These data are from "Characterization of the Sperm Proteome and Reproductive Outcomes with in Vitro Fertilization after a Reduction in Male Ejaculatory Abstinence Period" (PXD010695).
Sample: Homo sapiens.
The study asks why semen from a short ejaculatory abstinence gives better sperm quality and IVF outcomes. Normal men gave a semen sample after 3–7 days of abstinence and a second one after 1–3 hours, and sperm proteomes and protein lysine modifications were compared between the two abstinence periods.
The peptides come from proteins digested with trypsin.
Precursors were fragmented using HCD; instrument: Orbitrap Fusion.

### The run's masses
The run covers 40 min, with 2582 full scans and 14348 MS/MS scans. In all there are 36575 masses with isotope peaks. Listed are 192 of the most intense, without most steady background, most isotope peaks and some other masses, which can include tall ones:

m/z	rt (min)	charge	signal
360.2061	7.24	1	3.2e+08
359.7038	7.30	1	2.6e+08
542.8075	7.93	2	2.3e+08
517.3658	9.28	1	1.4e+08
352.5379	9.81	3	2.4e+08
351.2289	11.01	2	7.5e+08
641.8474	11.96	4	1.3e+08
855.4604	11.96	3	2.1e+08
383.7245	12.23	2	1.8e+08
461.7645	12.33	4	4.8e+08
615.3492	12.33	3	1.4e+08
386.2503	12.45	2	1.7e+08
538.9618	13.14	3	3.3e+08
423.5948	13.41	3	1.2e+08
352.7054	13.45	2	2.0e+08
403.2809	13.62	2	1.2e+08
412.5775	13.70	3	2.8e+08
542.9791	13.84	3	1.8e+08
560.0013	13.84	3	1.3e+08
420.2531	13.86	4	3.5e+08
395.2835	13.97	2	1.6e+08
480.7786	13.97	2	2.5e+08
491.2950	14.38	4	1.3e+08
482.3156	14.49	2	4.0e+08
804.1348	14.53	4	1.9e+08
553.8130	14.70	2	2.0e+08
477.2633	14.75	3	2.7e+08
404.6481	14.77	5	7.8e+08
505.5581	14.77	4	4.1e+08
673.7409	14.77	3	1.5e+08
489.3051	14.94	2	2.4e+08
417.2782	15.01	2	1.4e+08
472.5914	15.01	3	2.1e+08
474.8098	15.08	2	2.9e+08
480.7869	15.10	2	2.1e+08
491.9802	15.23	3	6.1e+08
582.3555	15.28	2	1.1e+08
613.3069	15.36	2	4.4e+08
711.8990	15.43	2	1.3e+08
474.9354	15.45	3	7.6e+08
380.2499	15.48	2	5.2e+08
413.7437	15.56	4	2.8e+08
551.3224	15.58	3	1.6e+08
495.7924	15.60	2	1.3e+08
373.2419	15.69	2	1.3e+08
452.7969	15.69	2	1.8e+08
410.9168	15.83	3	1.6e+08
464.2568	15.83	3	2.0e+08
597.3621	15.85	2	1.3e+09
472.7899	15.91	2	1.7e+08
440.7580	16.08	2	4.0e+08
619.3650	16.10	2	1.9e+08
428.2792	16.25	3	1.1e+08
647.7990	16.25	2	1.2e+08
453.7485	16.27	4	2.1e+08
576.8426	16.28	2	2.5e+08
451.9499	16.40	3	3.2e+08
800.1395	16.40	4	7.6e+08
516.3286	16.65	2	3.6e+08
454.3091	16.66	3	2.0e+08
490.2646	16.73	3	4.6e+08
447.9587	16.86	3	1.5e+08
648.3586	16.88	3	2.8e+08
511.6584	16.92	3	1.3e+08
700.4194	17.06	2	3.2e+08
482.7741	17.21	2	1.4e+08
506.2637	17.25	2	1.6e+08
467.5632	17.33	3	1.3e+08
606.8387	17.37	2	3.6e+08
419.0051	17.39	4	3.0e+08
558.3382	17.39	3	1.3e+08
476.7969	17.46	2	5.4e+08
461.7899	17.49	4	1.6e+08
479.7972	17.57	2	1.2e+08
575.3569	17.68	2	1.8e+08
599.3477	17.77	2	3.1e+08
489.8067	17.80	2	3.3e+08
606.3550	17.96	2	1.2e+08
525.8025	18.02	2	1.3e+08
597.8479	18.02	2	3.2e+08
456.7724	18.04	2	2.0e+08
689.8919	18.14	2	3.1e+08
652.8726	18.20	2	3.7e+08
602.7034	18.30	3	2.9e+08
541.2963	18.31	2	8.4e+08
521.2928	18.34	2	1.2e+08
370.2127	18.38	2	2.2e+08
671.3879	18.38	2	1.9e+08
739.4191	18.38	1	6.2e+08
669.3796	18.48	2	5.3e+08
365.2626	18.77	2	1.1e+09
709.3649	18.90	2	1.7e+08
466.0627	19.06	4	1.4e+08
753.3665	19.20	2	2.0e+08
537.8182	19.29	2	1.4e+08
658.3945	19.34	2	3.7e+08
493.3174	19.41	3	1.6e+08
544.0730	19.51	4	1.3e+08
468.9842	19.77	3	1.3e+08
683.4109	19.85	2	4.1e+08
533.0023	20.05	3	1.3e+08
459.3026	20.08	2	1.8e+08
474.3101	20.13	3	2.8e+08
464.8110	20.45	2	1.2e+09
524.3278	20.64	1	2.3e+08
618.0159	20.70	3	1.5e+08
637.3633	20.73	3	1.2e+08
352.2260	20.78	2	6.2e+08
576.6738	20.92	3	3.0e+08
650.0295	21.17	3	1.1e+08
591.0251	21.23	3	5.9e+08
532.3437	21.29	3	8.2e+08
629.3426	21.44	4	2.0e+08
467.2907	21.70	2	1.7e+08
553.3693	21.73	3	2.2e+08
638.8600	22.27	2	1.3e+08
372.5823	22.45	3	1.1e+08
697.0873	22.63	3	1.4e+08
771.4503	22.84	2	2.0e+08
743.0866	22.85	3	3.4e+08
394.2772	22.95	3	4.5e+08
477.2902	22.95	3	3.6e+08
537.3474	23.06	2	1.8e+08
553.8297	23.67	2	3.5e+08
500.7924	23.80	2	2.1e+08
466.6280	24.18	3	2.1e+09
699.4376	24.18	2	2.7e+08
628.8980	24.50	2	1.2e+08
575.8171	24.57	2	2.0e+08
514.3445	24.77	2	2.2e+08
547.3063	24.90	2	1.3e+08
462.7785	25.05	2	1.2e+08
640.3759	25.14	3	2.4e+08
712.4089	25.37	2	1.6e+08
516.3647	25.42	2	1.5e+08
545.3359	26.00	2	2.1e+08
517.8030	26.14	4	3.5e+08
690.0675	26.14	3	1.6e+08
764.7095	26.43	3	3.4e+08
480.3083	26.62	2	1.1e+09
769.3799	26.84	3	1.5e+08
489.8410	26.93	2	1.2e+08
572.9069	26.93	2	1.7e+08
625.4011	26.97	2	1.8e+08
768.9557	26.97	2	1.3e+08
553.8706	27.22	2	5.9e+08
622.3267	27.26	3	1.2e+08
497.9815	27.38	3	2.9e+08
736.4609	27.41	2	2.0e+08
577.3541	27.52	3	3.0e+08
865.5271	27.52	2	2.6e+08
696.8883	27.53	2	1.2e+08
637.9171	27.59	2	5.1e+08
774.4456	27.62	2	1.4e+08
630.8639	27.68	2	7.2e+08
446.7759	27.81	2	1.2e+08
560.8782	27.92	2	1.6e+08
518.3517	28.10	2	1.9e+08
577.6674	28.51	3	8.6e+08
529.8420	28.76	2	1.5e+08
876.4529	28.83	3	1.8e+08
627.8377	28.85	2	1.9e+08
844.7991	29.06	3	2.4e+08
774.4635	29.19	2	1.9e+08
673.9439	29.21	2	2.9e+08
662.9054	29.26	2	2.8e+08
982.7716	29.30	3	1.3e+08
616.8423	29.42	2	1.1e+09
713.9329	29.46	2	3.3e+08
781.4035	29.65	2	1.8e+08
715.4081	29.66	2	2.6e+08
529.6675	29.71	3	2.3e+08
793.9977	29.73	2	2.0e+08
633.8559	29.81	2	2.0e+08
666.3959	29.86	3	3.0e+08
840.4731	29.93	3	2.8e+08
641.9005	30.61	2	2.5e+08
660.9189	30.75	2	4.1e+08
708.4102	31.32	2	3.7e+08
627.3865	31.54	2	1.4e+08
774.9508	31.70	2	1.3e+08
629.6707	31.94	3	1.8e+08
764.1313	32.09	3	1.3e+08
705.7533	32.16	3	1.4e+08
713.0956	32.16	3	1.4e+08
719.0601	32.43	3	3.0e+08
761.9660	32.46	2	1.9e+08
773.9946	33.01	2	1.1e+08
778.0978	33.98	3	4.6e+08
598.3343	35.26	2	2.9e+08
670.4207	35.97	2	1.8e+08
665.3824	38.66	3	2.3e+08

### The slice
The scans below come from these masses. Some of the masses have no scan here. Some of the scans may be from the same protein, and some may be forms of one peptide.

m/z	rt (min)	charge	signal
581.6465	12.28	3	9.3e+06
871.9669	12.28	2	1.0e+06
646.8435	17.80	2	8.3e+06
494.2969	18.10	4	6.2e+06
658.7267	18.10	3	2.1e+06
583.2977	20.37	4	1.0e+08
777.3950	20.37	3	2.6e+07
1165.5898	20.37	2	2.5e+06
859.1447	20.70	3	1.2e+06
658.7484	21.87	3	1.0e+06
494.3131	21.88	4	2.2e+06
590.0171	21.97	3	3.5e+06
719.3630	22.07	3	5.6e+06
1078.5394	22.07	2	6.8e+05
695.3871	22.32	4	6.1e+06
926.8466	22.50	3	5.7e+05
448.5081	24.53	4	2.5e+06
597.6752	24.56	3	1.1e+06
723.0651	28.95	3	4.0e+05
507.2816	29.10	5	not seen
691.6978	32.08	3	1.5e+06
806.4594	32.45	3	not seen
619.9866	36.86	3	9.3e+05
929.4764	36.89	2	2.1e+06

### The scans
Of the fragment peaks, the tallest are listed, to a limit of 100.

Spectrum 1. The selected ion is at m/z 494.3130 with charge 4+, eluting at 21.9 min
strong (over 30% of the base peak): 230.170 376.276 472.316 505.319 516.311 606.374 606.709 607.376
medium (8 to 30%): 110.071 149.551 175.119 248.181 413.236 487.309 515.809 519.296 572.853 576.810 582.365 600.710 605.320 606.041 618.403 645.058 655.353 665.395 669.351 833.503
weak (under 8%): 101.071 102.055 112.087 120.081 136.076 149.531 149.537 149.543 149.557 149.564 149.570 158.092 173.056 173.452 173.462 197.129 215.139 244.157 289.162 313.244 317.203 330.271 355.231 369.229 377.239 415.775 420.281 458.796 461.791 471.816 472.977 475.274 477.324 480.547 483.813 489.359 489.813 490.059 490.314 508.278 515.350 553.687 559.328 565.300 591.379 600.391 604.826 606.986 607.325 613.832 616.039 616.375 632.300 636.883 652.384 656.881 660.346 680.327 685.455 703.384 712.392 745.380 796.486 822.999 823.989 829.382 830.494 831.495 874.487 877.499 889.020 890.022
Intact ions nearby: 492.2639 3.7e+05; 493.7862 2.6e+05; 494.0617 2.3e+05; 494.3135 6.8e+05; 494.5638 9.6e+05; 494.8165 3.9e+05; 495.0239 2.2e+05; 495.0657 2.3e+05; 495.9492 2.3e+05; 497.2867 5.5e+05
Call: (+229.16)-SLEK(+229.16)DIQGLK(+229.16)R 0.99
From: Cilia- and flagella-associated protein 57 (CFAP57, Q96MR6)
Fragment ions:
101.071	Q immonium
102.055	E immonium
112.087	R-NH3 immonium
158.092	y1-NH3
175.119	y1
230.170	cleaved tag
317.203	b1
415.775	y5(2+)
458.796	b4(2+)
472.316	y6(2+)
489.813	precursor-H2O(4+)
490.059	precursor-NH3(4+)
490.314	precursor-NH3(4+) M+1
515.350	y2-NH3
516.311	b5(2+)
559.328	b3
572.853	b6(2+)
600.391	internal LEK(+229.16)
600.710	b10(3+)
636.883	b7(2+)
656.881	b8-NH3(2+)
665.395	b8(2+)
685.455	y4-NH3

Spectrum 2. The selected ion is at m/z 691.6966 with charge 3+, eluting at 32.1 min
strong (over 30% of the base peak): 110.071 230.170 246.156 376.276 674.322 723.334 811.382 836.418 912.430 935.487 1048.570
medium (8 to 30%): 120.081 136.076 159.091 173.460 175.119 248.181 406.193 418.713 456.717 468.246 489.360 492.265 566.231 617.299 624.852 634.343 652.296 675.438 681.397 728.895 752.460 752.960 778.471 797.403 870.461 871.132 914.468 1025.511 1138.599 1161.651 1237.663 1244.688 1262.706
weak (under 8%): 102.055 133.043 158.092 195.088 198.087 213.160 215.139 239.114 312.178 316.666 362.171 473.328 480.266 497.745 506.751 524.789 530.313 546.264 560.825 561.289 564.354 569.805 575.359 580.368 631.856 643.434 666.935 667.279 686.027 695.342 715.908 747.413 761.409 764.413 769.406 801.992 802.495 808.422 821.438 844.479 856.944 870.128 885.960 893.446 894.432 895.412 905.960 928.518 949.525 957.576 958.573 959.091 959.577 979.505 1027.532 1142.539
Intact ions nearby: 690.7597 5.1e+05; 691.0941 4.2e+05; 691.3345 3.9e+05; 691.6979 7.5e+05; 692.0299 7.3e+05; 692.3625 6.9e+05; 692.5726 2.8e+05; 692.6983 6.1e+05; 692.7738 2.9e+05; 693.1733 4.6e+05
Call: (+229.16)-FDC(+57.02)AIVLLTHGANADAR 0.99
From: 85/88 kDa calcium-independent phospholipase A2 (PLA2G6, O60733)
Fragment ions:
110.071	H immonium
120.081	F immonium
133.043	C(cam) immonium
158.092	y1-NH3
175.119	y1
195.088	internal HG
213.160	internal IV
215.139	internal LT
230.170	cleaved tag
239.114	internal TH
246.156	y2
406.193	y8(2+)
456.717	y9(2+)
492.265	b2
546.264	y5
561.289	y11-NH3(2+)
569.805	y11(2+)
617.299	y6
652.296	b3
674.322	y7
686.027	precursor-NH3(3+)
695.342	a4
723.334	b4
728.895	b11(2+)
764.413	b12(2+)
808.422	a5
811.382	y8
821.438	b13(2+)
836.418	b5
905.960	b15-NH3(2+)
912.430	y9
914.468	b15(2+)
935.487	b6
1025.511	y10
1048.570	b7
1138.599	y11
1161.651	b8
1237.663	y12
1244.688	b9-H2O
1262.706	b9

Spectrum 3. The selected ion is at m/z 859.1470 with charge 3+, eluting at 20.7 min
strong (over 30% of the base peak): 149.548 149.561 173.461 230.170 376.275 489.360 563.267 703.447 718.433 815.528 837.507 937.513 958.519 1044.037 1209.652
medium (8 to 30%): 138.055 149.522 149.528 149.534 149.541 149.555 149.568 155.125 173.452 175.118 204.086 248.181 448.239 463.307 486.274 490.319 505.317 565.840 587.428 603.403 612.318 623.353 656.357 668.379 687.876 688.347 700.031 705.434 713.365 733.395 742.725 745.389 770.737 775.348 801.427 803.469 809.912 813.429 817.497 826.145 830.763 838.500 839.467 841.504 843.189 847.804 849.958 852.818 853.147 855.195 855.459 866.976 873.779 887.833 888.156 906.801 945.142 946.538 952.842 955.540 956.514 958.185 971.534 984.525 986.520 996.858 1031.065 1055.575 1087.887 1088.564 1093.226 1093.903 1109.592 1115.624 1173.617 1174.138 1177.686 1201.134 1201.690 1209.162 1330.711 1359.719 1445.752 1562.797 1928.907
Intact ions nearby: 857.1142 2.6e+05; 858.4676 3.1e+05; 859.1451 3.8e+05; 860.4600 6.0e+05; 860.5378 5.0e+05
Call: (+229.16)-K(+229.16)QIEEDEDREIQDIK(+229.16) 0.90
From: Cilia- and flagella-associated protein 57 (CFAP57, Q96MR6)
Fragment ions:
230.170	cleaved tag
376.275	y1
489.360	y2
565.840	y7(2+)
587.428	b1
623.353	y8(2+)
687.876	y9(2+)
745.389	y10(2+)
801.427	b9(2+)
809.912	y11(2+)
853.147	precursor-H2O(3+)
986.520	b12(2+)
1044.037	b13(2+)
1201.690	b6
1445.752	b8

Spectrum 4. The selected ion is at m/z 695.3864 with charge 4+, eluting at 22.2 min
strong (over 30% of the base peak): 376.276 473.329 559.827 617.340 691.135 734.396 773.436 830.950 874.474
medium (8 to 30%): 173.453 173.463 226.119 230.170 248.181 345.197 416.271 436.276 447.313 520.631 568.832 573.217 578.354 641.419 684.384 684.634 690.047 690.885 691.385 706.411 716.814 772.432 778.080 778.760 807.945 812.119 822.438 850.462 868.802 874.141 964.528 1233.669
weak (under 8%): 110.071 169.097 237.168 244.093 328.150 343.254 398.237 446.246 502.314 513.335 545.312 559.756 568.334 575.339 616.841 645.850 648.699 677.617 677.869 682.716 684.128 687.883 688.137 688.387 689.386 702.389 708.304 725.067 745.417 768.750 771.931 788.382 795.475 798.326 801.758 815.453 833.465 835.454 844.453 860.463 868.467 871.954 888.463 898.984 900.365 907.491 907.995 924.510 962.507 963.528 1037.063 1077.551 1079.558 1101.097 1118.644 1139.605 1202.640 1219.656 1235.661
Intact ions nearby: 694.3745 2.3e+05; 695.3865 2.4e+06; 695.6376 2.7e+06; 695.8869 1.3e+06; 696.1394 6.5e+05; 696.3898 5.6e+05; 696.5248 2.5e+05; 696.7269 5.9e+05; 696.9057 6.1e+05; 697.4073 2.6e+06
Call: (+229.16)-DTVTK(+229.16)DN(+0.98)GIRPSSLEQMAK(+229.16) 0.99
From: Trifunctional enzyme subunit beta, mitochondrial (HADHB, P55084)
Fragment ions:
230.170	cleaved tag
345.197	b1
376.276	y1
446.246	b2
447.313	y2
502.314	b5(2+)
520.631	b10(3+)
545.312	b3
559.827	b6(2+)
578.354	y3
617.340	b7(2+)
645.850	b8(2+)
648.699	b14(3+)
688.387	y10(2+)
689.386	y4-NH3
690.885	precursor-H2O(4+)
691.135	precursor-NH3(4+)
691.385	precursor-NH3(4+) M+1
702.389	b9(2+)
706.411	y4
734.396	b16(3+)
745.417	y16(3+)
771.931	b10-NH3(2+)
773.436	y12(2+)
778.080	b17(3+)
801.758	b18(3+)
812.119	y18(3+)
822.438	y13-NH3(2+)
830.950	y13(2+)
835.454	y5
888.463	y14(2+)
907.491	b13-NH3(2+)
907.995	b13-NH3(2+) M+1
1037.063	b15(2+)
1101.097	b16(2+)
1118.644	b6
1202.640	y9-NH3
1219.656	y9
1233.669	b7

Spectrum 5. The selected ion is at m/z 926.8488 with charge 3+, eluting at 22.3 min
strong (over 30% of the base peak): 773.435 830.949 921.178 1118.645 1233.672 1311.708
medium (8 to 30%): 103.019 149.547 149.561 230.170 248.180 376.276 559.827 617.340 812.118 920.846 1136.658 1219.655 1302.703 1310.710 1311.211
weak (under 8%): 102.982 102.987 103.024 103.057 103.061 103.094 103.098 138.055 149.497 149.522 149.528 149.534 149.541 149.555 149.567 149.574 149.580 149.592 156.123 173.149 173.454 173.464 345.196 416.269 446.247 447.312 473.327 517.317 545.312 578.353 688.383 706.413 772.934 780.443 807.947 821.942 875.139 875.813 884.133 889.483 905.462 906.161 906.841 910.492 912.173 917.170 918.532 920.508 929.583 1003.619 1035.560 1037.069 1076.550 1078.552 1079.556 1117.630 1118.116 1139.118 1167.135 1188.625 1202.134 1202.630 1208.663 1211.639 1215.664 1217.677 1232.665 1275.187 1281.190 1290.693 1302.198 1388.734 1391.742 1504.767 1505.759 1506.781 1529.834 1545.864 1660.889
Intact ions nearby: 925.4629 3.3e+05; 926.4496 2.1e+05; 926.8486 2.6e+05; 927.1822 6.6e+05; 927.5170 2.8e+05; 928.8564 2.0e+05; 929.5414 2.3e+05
The same neutral mass as scan 4, at another charge and at about the same time. Recurring here: that scan's y2, y3, y4, y9, y10(2+), y12(2+), y13(2+) and y18(3+).
Call: (+229.16)-DTVTK(+229.16)DN(+0.98)GIRPSSLEQMAK(+229.16) 0.99
From: Trifunctional enzyme subunit beta, mitochondrial (HADHB, P55084)
Fragment ions:
230.170	cleaved tag
345.196	b1
376.276	y1
446.247	b2
447.312	y2
517.317	a3
545.312	b3
559.827	b6(2+)
578.353	y3
617.340	b7(2+)
688.383	y10(2+)
706.413	y4
773.435	y12(2+)
780.443	b10(2+)
812.118	y18(3+)
821.942	y13-H2O(2+)
830.949	y13(2+)
920.846	precursor-H2O(3+)
921.178	precursor-NH3(3+)
1003.619	b5
1037.069	b15(2+)
1118.645	b6
1202.134	b18(2+)
1202.630	y9-NH3
1208.663	y18-H2O(2+)
1215.664	b7-H2O
1217.677	y18(2+)
1219.655	y9
1233.672	b7
1290.693	b8
1545.864	y12
1660.889	y13

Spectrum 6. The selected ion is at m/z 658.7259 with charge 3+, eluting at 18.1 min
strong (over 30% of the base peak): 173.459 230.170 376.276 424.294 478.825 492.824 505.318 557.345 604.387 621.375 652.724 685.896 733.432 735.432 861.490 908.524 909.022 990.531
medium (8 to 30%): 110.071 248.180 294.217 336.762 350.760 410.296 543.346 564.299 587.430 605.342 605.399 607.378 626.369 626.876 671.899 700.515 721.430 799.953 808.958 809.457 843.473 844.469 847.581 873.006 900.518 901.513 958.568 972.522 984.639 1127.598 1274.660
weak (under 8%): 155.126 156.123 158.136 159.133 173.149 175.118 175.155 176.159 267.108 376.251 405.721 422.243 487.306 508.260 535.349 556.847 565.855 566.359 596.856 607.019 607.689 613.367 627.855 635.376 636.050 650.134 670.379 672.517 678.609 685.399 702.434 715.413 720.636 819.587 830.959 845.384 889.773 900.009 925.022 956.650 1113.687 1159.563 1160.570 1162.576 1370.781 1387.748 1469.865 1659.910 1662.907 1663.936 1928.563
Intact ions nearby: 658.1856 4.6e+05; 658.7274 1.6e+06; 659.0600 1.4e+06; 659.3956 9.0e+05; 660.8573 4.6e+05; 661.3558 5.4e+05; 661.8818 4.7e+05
Call: (+229.16)-K(+229.16)LFHEQEVEK(+229.16) 0.99
From: Armadillo repeat-containing protein 3 (ARMC3, Q5W041)
Fragment ions:
110.071	H immonium
230.170	cleaved tag
267.108	internal HE
294.217	b1(2+)
350.760	b2(2+)
376.276	y1
422.243	y5-H2O(2+)
424.294	b3(2+)
487.306	y2-H2O
492.824	b4(2+)
505.318	y2
557.345	b5(2+)
564.299	y7(2+)
587.430	b1
604.387	y3
621.375	b6(2+)
652.724	precursor-H2O(3+)
672.517	a2
685.896	b7(2+)
700.515	b2
715.413	y4-H2O
733.432	y4
735.432	b8(2+)
799.953	b9(2+)
819.587	a3
843.473	y5-H2O
844.469	y5-NH3
847.581	b3
861.490	y5
956.650	a4
972.522	y6-H2O
984.639	b4
990.531	y6
1113.687	b5
1127.598	y7
1274.660	y8
1370.781	b7
1387.748	y9
1469.865	b8

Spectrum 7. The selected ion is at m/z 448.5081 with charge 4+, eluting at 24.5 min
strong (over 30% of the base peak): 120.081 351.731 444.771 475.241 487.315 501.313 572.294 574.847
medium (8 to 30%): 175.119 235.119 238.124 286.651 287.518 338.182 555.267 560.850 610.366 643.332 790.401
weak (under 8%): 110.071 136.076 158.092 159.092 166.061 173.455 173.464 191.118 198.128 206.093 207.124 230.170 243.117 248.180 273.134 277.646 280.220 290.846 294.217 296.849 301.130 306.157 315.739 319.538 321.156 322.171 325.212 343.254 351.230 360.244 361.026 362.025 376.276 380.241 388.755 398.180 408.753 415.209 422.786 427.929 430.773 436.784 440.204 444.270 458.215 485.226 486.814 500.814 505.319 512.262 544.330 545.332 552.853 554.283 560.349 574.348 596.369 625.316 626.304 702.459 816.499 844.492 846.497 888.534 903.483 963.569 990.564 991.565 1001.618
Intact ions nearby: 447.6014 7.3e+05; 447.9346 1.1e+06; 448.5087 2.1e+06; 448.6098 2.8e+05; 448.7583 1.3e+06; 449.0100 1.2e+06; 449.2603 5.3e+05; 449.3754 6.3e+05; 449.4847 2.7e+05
Call: (+229.16)-K(+229.16)DWLFAPHYR 0.99
From: 26S proteasome non-ATPase regulatory subunit 6 (PSMD6, Q15008)
Fragment ions:
110.071	H immonium
120.081	F immonium
136.076	Y immonium
158.092	y1-NH3
159.092	W immonium
175.119	y1
207.124	internal PH-CO
230.170	cleaved tag
235.119	internal PH
238.124	y3(2+)
273.134	internal HY-CO
286.651	y4(2+)
294.217	b1(2+)
301.130	internal HY
306.157	internal APH
321.156	y2-NH3
322.171	y5(2+)
338.182	y2
351.731	b2(2+)
398.180	internal PHY
444.771	b3(2+)
458.215	y3-NH3
475.241	y3
501.313	b4(2+)
554.283	y4-H2O
555.267	y4-NH3
572.294	y4
574.847	b5(2+)
610.366	b6(2+)
626.304	y5-NH3
643.332	y5
702.459	b2
790.401	y6
888.534	b3
903.483	y7
1001.618	b4

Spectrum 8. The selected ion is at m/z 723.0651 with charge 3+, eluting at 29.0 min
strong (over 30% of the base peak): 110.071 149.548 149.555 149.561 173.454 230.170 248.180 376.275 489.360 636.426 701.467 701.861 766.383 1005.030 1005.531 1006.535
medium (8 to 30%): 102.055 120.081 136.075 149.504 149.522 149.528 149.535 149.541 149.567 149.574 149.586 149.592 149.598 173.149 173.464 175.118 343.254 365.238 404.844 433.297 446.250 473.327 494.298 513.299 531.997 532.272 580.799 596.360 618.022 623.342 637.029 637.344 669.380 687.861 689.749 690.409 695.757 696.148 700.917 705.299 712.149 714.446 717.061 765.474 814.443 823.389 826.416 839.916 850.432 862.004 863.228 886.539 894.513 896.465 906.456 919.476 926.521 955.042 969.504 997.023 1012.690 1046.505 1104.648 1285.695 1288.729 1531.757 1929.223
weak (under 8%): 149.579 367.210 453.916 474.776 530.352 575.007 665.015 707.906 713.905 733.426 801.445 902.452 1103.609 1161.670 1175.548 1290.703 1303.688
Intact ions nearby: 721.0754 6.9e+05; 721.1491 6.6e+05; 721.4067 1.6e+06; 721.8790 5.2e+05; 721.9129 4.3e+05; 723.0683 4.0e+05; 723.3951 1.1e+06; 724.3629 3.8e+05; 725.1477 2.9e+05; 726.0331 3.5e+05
Call: (+229.16)-GSRPYESGPLEEFLK(+229.16) 0.99
From: 85/88 kDa calcium-independent phospholipase A2 (PLA2G6, O60733)
Fragment ions:
102.055	E immonium
120.081	F immonium
136.075	Y immonium
230.170	cleaved tag
376.275	y1
489.360	y2
513.299	b3-NH3
532.272	b8(2+)
580.799	b9(2+)
636.426	y3
637.344	b10(2+)
701.861	b11(2+)
717.061	precursor-H2O(3+)
765.474	y4
766.383	b12(2+)
839.916	b13(2+)
894.513	y5
896.465	b14(2+)
902.452	b6-NH3
919.476	b6
1046.505	b8-NH3
1104.648	y7
1161.670	y8
1531.757	b12

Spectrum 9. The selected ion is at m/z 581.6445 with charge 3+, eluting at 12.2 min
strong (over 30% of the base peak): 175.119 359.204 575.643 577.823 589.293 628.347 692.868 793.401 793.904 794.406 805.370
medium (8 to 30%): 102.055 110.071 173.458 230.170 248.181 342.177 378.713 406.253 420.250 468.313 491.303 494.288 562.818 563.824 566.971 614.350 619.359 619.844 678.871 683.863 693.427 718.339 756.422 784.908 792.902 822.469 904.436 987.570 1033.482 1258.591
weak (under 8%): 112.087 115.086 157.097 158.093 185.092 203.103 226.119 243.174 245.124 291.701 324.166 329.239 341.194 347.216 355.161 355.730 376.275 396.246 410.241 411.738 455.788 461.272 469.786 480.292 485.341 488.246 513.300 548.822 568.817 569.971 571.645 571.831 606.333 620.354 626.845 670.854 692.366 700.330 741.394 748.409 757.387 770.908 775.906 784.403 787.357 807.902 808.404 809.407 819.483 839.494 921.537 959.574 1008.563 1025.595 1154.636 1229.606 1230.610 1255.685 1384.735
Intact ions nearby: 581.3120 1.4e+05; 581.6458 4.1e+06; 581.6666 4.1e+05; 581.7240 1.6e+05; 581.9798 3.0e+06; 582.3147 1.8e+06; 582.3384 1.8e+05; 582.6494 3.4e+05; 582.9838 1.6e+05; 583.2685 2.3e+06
Call: (+229.16)-VRPQEVSETEPSR 0.99
From: Cilia- and flagella-associated protein 57 (CFAP57, Q96MR6)
Fragment ions:
102.055	E immonium
112.087	R-NH3 immonium
157.097	internal PS-CO
158.093	y1-NH3
175.119	y1
185.092	internal PS
226.119	internal PQ
230.170	cleaved tag
243.174	b2(2+)
245.124	y2-NH3
291.701	b3(2+)
329.239	b1
341.194	y3-H2O
342.177	y3-NH3
347.216	b4-NH3(2+)
355.161	internal PQE
355.730	b4(2+)
359.204	y3
411.738	b5-NH3(2+)
420.250	b5(2+)
461.272	b6-NH3(2+)
468.313	b2-NH3
469.786	b6(2+)
485.341	b2
488.246	y4
513.300	b7(2+)
568.817	b8-H2O(2+)
575.643	precursor-H2O(3+)
577.823	b8(2+)
589.293	y5
628.347	b9(2+)
683.863	b10-H2O(2+)
692.868	b10(2+)
693.427	b4-NH3
700.330	y6-H2O
718.339	y6
741.394	b11(2+)
775.906	b12-H2O(2+)
784.908	b12(2+)
787.357	y7-H2O
805.370	y7
822.469	b5-NH3
839.494	b5
904.436	y8
921.537	b6-NH3
1008.563	b7-NH3
1025.595	b7
1033.482	y9
1154.636	b8
1255.685	b9
1258.591	y11
1384.735	b10

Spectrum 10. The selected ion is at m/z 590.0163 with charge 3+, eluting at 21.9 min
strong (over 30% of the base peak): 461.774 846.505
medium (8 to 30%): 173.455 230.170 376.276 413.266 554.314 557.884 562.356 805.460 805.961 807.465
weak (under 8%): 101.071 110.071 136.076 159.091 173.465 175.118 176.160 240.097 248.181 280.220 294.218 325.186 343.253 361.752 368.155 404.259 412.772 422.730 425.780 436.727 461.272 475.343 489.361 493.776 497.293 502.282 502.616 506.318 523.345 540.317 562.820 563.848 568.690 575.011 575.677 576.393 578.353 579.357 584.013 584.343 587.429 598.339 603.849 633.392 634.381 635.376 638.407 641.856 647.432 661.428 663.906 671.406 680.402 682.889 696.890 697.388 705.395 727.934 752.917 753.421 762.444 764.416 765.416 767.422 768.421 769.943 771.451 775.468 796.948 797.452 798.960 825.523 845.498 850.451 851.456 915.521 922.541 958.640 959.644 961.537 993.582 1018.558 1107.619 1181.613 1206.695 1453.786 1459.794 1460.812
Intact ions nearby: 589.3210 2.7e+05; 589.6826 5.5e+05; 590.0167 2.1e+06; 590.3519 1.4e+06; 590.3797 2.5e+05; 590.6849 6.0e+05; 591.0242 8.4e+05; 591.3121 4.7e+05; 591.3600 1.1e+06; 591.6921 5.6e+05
Call: (+229.16)-K(+229.16)YGN(+0.98)ANVWK(+229.16) 0.99
From: Serine/threonine-protein phosphatase 2A catalytic subunit alpha isoform (PPP2CA, P67775) (or a close relative)
Fragment ions:
136.076	Y immonium
159.091	W immonium
230.170	cleaved tag
294.218	b1(2+)
376.276	y1
404.259	b3(2+)
461.774	b4(2+)
497.293	b5(2+)
554.314	b6(2+)
562.356	y2
584.013	precursor-H2O(3+)
584.343	precursor-NH3(3+)
587.429	b1
603.849	b7(2+)
661.428	y3
696.890	b8(2+)
697.388	b8(2+) M+1
775.468	y4
846.505	y5
922.541	b4
961.537	y6
993.582	b5
1018.558	y7
1107.619	b6
1181.613	y8
1206.695	b7

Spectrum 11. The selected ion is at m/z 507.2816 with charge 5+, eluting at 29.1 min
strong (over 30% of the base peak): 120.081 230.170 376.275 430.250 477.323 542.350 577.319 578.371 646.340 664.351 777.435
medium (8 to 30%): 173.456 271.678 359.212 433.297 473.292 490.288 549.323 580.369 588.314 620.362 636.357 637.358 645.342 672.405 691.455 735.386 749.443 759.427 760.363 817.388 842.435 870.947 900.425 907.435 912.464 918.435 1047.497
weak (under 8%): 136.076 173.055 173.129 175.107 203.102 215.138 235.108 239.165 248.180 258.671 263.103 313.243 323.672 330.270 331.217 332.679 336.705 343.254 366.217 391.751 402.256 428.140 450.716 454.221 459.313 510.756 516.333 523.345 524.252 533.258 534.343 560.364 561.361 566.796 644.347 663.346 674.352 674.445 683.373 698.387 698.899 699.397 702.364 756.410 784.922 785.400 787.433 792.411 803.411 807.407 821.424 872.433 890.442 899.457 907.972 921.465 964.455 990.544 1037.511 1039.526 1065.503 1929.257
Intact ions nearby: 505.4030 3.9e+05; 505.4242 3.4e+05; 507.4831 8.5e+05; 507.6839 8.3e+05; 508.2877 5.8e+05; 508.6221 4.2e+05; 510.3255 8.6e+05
Call: (+229.16)-EAFSLFDK(+229.16)DGDGTITTK(+229.16) 0.99
From: Calmodulin-1 (CALM1, P0DP23)
Fragment ions:
120.081	F immonium
173.055	internal DG
175.107	internal TT-CO
203.102	internal TT
215.138	internal TI
230.170	cleaved tag
235.108	internal FS
239.165	y2(2+)
263.103	internal FD
331.217	a1
359.212	b1
376.275	y1
402.256	a2
430.250	b2
459.313	y2-H2O
473.292	internal DK(+229.16)
477.323	y2
549.323	a3
560.364	y3-H2O
577.319	b3
578.371	y3
620.362	internal FDK(+229.16)
636.357	a4
645.342	internal DK(+229.16)DG
646.340	b4-H2O
664.351	b4
691.455	y4
698.899	b8(2+)
699.397	b8(2+) M+1
735.386	internal FDK(+229.16)D
749.443	a5
756.410	b9(2+)
759.427	b5-H2O
777.435	b5
784.922	b10(2+)
842.435	b11(2+)
870.947	b12(2+)
912.464	b13-H2O(2+)
921.465	b13(2+)
1039.526	b7

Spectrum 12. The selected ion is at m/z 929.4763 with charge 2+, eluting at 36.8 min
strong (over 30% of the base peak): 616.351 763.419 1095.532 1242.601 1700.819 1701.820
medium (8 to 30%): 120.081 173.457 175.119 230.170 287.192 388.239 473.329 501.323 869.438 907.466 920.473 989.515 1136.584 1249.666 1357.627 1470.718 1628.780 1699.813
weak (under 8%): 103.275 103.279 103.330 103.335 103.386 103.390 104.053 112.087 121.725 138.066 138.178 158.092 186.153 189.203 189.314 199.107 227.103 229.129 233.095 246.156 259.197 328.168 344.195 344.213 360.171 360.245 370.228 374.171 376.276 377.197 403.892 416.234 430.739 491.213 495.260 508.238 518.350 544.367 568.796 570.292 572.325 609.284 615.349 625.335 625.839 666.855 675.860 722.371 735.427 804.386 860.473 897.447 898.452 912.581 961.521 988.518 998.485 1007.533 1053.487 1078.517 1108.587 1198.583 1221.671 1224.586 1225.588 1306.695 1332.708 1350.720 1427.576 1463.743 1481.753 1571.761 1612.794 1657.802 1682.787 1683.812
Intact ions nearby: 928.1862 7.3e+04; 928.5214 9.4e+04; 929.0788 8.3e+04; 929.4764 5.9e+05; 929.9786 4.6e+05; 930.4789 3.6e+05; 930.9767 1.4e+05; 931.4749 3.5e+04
Call: (+229.16)-GTIDFPEFLTMMAR 0.99
From: Calmodulin-1 (CALM1, P0DP23)
Fragment ions:
104.053	M immonium
112.087	R-NH3 immonium
120.081	F immonium
158.092	y1-NH3
175.119	y1
199.107	internal PE-CO
227.103	internal PE
229.129	y2-NH3
230.170	cleaved tag
233.095	internal TM
246.156	y2
259.197	a1
287.192	b1
360.171	y3-NH3
360.245	a2
370.228	b2-H2O
374.171	internal FPE
377.197	y3
388.239	b2
473.329	a3
491.213	y4-NH3
501.323	b3
508.238	y4
609.284	y5
616.351	b4
722.371	y6
735.427	a5
763.419	b5
860.473	b6
869.438	y7
920.473	precursor-H2O(2+)
961.521	a7
989.515	b7
998.485	y8
1095.532	y9
1108.587	a8
1136.584	b8
1221.671	a9
1224.586	y10-H2O
1225.588	y10-H2O M+1
1242.601	y10
1249.666	b9
1332.708	b10-H2O
1350.720	b10
1357.627	y11
1463.743	b11-H2O
1470.718	y12
1481.753	b11
1571.761	y13
1612.794	b12

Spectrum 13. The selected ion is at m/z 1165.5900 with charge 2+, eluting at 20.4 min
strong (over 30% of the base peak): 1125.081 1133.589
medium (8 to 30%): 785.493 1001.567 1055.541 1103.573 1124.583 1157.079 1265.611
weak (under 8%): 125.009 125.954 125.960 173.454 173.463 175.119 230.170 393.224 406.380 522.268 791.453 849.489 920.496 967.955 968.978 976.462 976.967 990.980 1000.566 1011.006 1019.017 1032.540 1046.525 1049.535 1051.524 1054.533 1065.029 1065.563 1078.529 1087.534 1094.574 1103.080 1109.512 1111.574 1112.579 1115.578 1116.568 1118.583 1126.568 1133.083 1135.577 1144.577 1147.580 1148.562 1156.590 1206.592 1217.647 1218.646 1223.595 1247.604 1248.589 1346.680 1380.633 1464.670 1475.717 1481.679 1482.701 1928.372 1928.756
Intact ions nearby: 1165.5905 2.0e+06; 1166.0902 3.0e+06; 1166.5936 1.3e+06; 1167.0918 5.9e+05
Call: (+229.16)-M(+15.99)K(+229.16)DTDSEEEIREAFR 0.99
From: Calmodulin-1 (CALM1, P0DP23)
Fragment ions:
175.119	y1
230.170	cleaved tag
393.224	y3
522.268	y4
785.493	b3-CH4SO
791.453	y6
849.489	b3
920.496	y7
968.978	y14-NH3(2+)
1001.567	b5-CH4SO
1049.535	y8
1065.563	b5
1078.529	b14(2+)
1133.589	precursor-CH4SO(2+)
1135.577	b6-NH3
1156.590	precursor-H2O(2+)
1157.079	precursor-NH3(2+)
1217.647	b7-CH4SO
1218.646	b7-CH4SO M+1
1247.604	y10-H2O
1248.589	y10-NH3
1265.611	y10
1346.680	b8-CH4SO
1380.633	y11
1464.670	y12-NH3
1475.717	b9-CH4SO
1481.679	y12

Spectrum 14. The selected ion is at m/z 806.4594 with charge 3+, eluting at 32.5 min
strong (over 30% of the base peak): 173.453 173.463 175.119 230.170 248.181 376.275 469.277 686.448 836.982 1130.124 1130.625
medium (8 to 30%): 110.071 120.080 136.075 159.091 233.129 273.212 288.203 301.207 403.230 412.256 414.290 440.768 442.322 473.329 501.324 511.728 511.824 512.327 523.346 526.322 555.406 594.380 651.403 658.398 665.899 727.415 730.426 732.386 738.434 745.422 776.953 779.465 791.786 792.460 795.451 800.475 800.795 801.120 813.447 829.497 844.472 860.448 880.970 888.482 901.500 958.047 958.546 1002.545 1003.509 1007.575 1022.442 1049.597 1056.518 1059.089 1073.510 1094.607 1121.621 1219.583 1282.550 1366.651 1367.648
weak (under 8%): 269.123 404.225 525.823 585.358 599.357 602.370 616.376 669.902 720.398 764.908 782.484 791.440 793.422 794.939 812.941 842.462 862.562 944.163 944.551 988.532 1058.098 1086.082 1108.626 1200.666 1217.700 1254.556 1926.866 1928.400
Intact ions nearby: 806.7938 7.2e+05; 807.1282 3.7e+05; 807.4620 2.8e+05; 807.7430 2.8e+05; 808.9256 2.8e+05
Call: (+229.16)-ALSTQVEELK(+229.16)DELVTQR 0.99
From: Coiled-coil domain-containing protein 186 (CCDC186, Q7Z3E2)
Fragment ions:
175.119	y1
230.170	cleaved tag
273.212	a1
301.207	b1
404.225	y3
414.290	b2
473.329	a3
501.324	b3
599.357	y5-NH3
602.370	b4
616.376	y5
665.899	y9(2+)
727.415	y6-H2O
730.426	b5
745.422	y6
779.465	b10(2+)
794.939	y11(2+)
829.497	b6
836.982	b11(2+)
844.472	y12(2+)
860.448	y7
901.500	b12(2+)
958.047	b13(2+)
958.546	b7
1002.545	y15(2+)
1007.575	b14(2+)
1049.597	b15-NH3(2+)
1058.098	b15(2+)
1059.089	y16(2+)
1200.666	b9
1217.700	y8

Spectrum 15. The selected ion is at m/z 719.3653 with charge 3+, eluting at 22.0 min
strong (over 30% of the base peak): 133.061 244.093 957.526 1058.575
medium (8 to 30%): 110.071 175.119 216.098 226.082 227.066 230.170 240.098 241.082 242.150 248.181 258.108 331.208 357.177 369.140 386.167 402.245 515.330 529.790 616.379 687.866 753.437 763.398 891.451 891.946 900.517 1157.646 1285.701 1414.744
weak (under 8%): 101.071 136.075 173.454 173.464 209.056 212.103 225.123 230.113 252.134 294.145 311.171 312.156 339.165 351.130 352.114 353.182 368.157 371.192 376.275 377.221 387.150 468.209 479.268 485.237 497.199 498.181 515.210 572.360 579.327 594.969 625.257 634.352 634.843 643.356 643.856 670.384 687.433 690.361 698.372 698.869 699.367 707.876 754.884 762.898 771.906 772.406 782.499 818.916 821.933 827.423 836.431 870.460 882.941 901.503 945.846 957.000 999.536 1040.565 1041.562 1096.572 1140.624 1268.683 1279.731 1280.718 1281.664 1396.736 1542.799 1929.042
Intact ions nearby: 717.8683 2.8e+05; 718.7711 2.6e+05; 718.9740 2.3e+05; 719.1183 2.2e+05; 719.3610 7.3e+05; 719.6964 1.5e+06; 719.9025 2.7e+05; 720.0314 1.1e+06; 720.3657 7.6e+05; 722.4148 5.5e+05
Call: DQIQEQEQVTGFHTLAGVR 0.99
From: Cilia- and flagella-associated protein 57 (CFAP57, Q96MR6)
Fragment ions:
101.071	Q immonium
110.071	H immonium
175.119	y1
216.098	a2
226.082	b2-H2O
227.066	b2-NH3
230.113	internal QE-CO
240.098	internal QE-H2O
242.150	internal QI
244.093	b2
258.108	internal QE
331.208	y3
339.165	b3-H2O
353.182	internal IQE-H2O
357.177	b3
368.157	internal QEQ-H2O
369.140	internal EQE-H2O
371.192	internal IQE
377.221	y7(2+)
386.167	internal QEQ
387.150	internal EQE
402.245	y4
468.209	b4-NH3
479.268	y9(2+)
485.237	b4
515.210	internal QEQE
515.330	y5
529.790	y10(2+)
579.327	y11(2+)
616.379	y6
634.352	y12-H2O(2+)
634.843	y12-NH3(2+)
643.356	y12(2+)
643.856	y12(2+) M+1
698.869	y13-H2O(2+)
699.367	y13-NH3(2+)
707.876	y13(2+)
753.437	y7
762.898	y14-H2O(2+)
763.398	y14-NH3(2+)
771.906	y14(2+)
772.406	y14(2+) M+1
827.423	y15-H2O(2+)
836.431	y15(2+)
891.451	y16-H2O(2+)
891.946	y16-NH3(2+)
957.000	y17(2+)
957.526	y9
1040.565	y10-H2O
1041.562	y10-H2O M+1
1058.575	y10
1140.624	y11-NH3
1157.646	y11
1268.683	y12-NH3
1285.701	y12
1396.736	y13-H2O
1414.744	y13
1542.799	y14

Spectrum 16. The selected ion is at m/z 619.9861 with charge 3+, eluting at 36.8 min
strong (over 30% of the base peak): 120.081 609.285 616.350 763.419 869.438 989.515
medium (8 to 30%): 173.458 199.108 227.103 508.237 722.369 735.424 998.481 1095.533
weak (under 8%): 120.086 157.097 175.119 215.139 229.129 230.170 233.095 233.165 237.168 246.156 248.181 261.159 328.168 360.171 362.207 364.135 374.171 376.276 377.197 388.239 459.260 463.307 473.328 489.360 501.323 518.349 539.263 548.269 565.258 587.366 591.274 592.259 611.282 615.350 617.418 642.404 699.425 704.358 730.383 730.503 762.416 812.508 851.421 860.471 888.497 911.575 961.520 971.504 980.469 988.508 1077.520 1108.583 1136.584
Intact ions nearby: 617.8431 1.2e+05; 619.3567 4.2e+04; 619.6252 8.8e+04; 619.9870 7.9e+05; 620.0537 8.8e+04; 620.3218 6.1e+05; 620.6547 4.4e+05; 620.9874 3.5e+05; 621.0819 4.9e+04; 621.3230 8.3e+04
The same neutral mass as scan 12, at another charge and at about the same time. Shared peaks include scan 12's y2, y3, y4, y5, y6, y7, y8 and y9.
Call: (+229.16)-GTIDFPEFLTMMAR 0.99
From: Calmodulin-1 (CALM1, P0DP23)
Fragment ions:
120.081	F immonium
175.119	y1
199.108	internal PE-CO
215.139	internal TI
227.103	internal PE
229.129	y2-NH3
230.170	cleaved tag
233.095	internal TM
233.165	internal FL-CO
246.156	y2
261.159	internal FL
360.171	y3-NH3
362.207	internal FLT
364.135	internal TMM
374.171	internal FPE
377.197	y3
388.239	b2
473.328	a3
501.323	b3
508.237	y4
539.263	y9-H2O(2+)
548.269	y9(2+)
591.274	y5-H2O
592.259	y5-NH3
609.285	y5
616.350	b4
704.358	y6-H2O
722.369	y6
735.424	a5
763.419	b5
851.421	y7-H2O
860.471	b6
869.438	y7
961.520	a7
971.504	b7-H2O
980.469	y8-H2O
989.515	b7
998.481	y8
1077.520	y9-H2O
1095.533	y9
1108.583	a8
1136.584	b8

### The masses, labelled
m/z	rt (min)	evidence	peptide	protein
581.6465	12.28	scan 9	(+229.16)-VRPQEVSETEPSR	CFAP57
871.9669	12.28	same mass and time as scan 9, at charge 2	(+229.16)-VRPQEVSETEPSR	CFAP57
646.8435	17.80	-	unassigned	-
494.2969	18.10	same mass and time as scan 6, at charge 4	(+229.16)-K(+229.16)LFHEQEVEK(+229.16)	ARMC3
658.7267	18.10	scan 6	(+229.16)-K(+229.16)LFHEQEVEK(+229.16)	ARMC3
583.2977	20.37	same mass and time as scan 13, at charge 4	(+229.16)-M(+15.99)K(+229.16)DTDSEEEIREAFR	CALM1
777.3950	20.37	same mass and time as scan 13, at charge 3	(+229.16)-M(+15.99)K(+229.16)DTDSEEEIREAFR	CALM1
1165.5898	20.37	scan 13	(+229.16)-M(+15.99)K(+229.16)DTDSEEEIREAFR	CALM1
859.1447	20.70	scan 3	(+229.16)-K(+229.16)QIEEDEDREIQDIK(+229.16)	CFAP57
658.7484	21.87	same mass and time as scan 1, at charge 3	(+229.16)-SLEK(+229.16)DIQGLK(+229.16)R	CFAP57
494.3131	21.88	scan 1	(+229.16)-SLEK(+229.16)DIQGLK(+229.16)R	CFAP57
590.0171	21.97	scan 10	(+229.16)-K(+229.16)YGN(+0.98)ANVWK(+229.16)	PPP2CA (or a close relative)
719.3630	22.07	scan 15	DQIQEQEQVTGFHTLAGVR	CFAP57
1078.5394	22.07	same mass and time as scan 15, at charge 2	DQIQEQEQVTGFHTLAGVR	CFAP57
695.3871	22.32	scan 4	(+229.16)-DTVTK(+229.16)DN(+0.98)GIRPSSLEQMAK(+229.16)	HADHB
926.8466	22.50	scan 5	(+229.16)-DTVTK(+229.16)DN(+0.98)GIRPSSLEQMAK(+229.16)	HADHB
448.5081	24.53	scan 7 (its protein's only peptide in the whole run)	(+229.16)-K(+229.16)DWLFAPHYR	PSMD6 (rests on one peptide)
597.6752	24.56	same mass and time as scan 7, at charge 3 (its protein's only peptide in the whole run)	(+229.16)-K(+229.16)DWLFAPHYR	PSMD6 (rests on one peptide)
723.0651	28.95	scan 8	(+229.16)-GSRPYESGPLEEFLK(+229.16)	PLA2G6
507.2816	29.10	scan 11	(+229.16)-EAFSLFDK(+229.16)DGDGTITTK(+229.16)	CALM1
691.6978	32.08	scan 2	(+229.16)-FDC(+57.02)AIVLLTHGANADAR	PLA2G6
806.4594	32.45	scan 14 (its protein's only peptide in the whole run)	(+229.16)-ALSTQVEELK(+229.16)DELVTQR	CCDC186 (rests on one peptide)
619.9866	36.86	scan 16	(+229.16)-GTIDFPEFLTMMAR	CALM1
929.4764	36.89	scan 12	(+229.16)-GTIDFPEFLTMMAR	CALM1

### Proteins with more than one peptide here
- Scans 1, 3, 9 and 15: 4 peptides of Cilia- and flagella-associated protein 57 (CFAP57, Q96MR6). These scans cover residues 861-875, 933-943, 1171-1183 and 1216-1234 of its 1250 residues.
- Scans 2 and 8: 2 peptides of 85/88 kDa calcium-independent phospholipase A2 (PLA2G6, O60733). These scans cover residues 330-346 and 551-565 of its 806 residues.
- Scans 11, 12, 13 and 16: 3 peptides of Calmodulin-1 (CALM1, P0DP23). These scans cover residues 15-31, 62-75 and 77-91 of its 149 residues.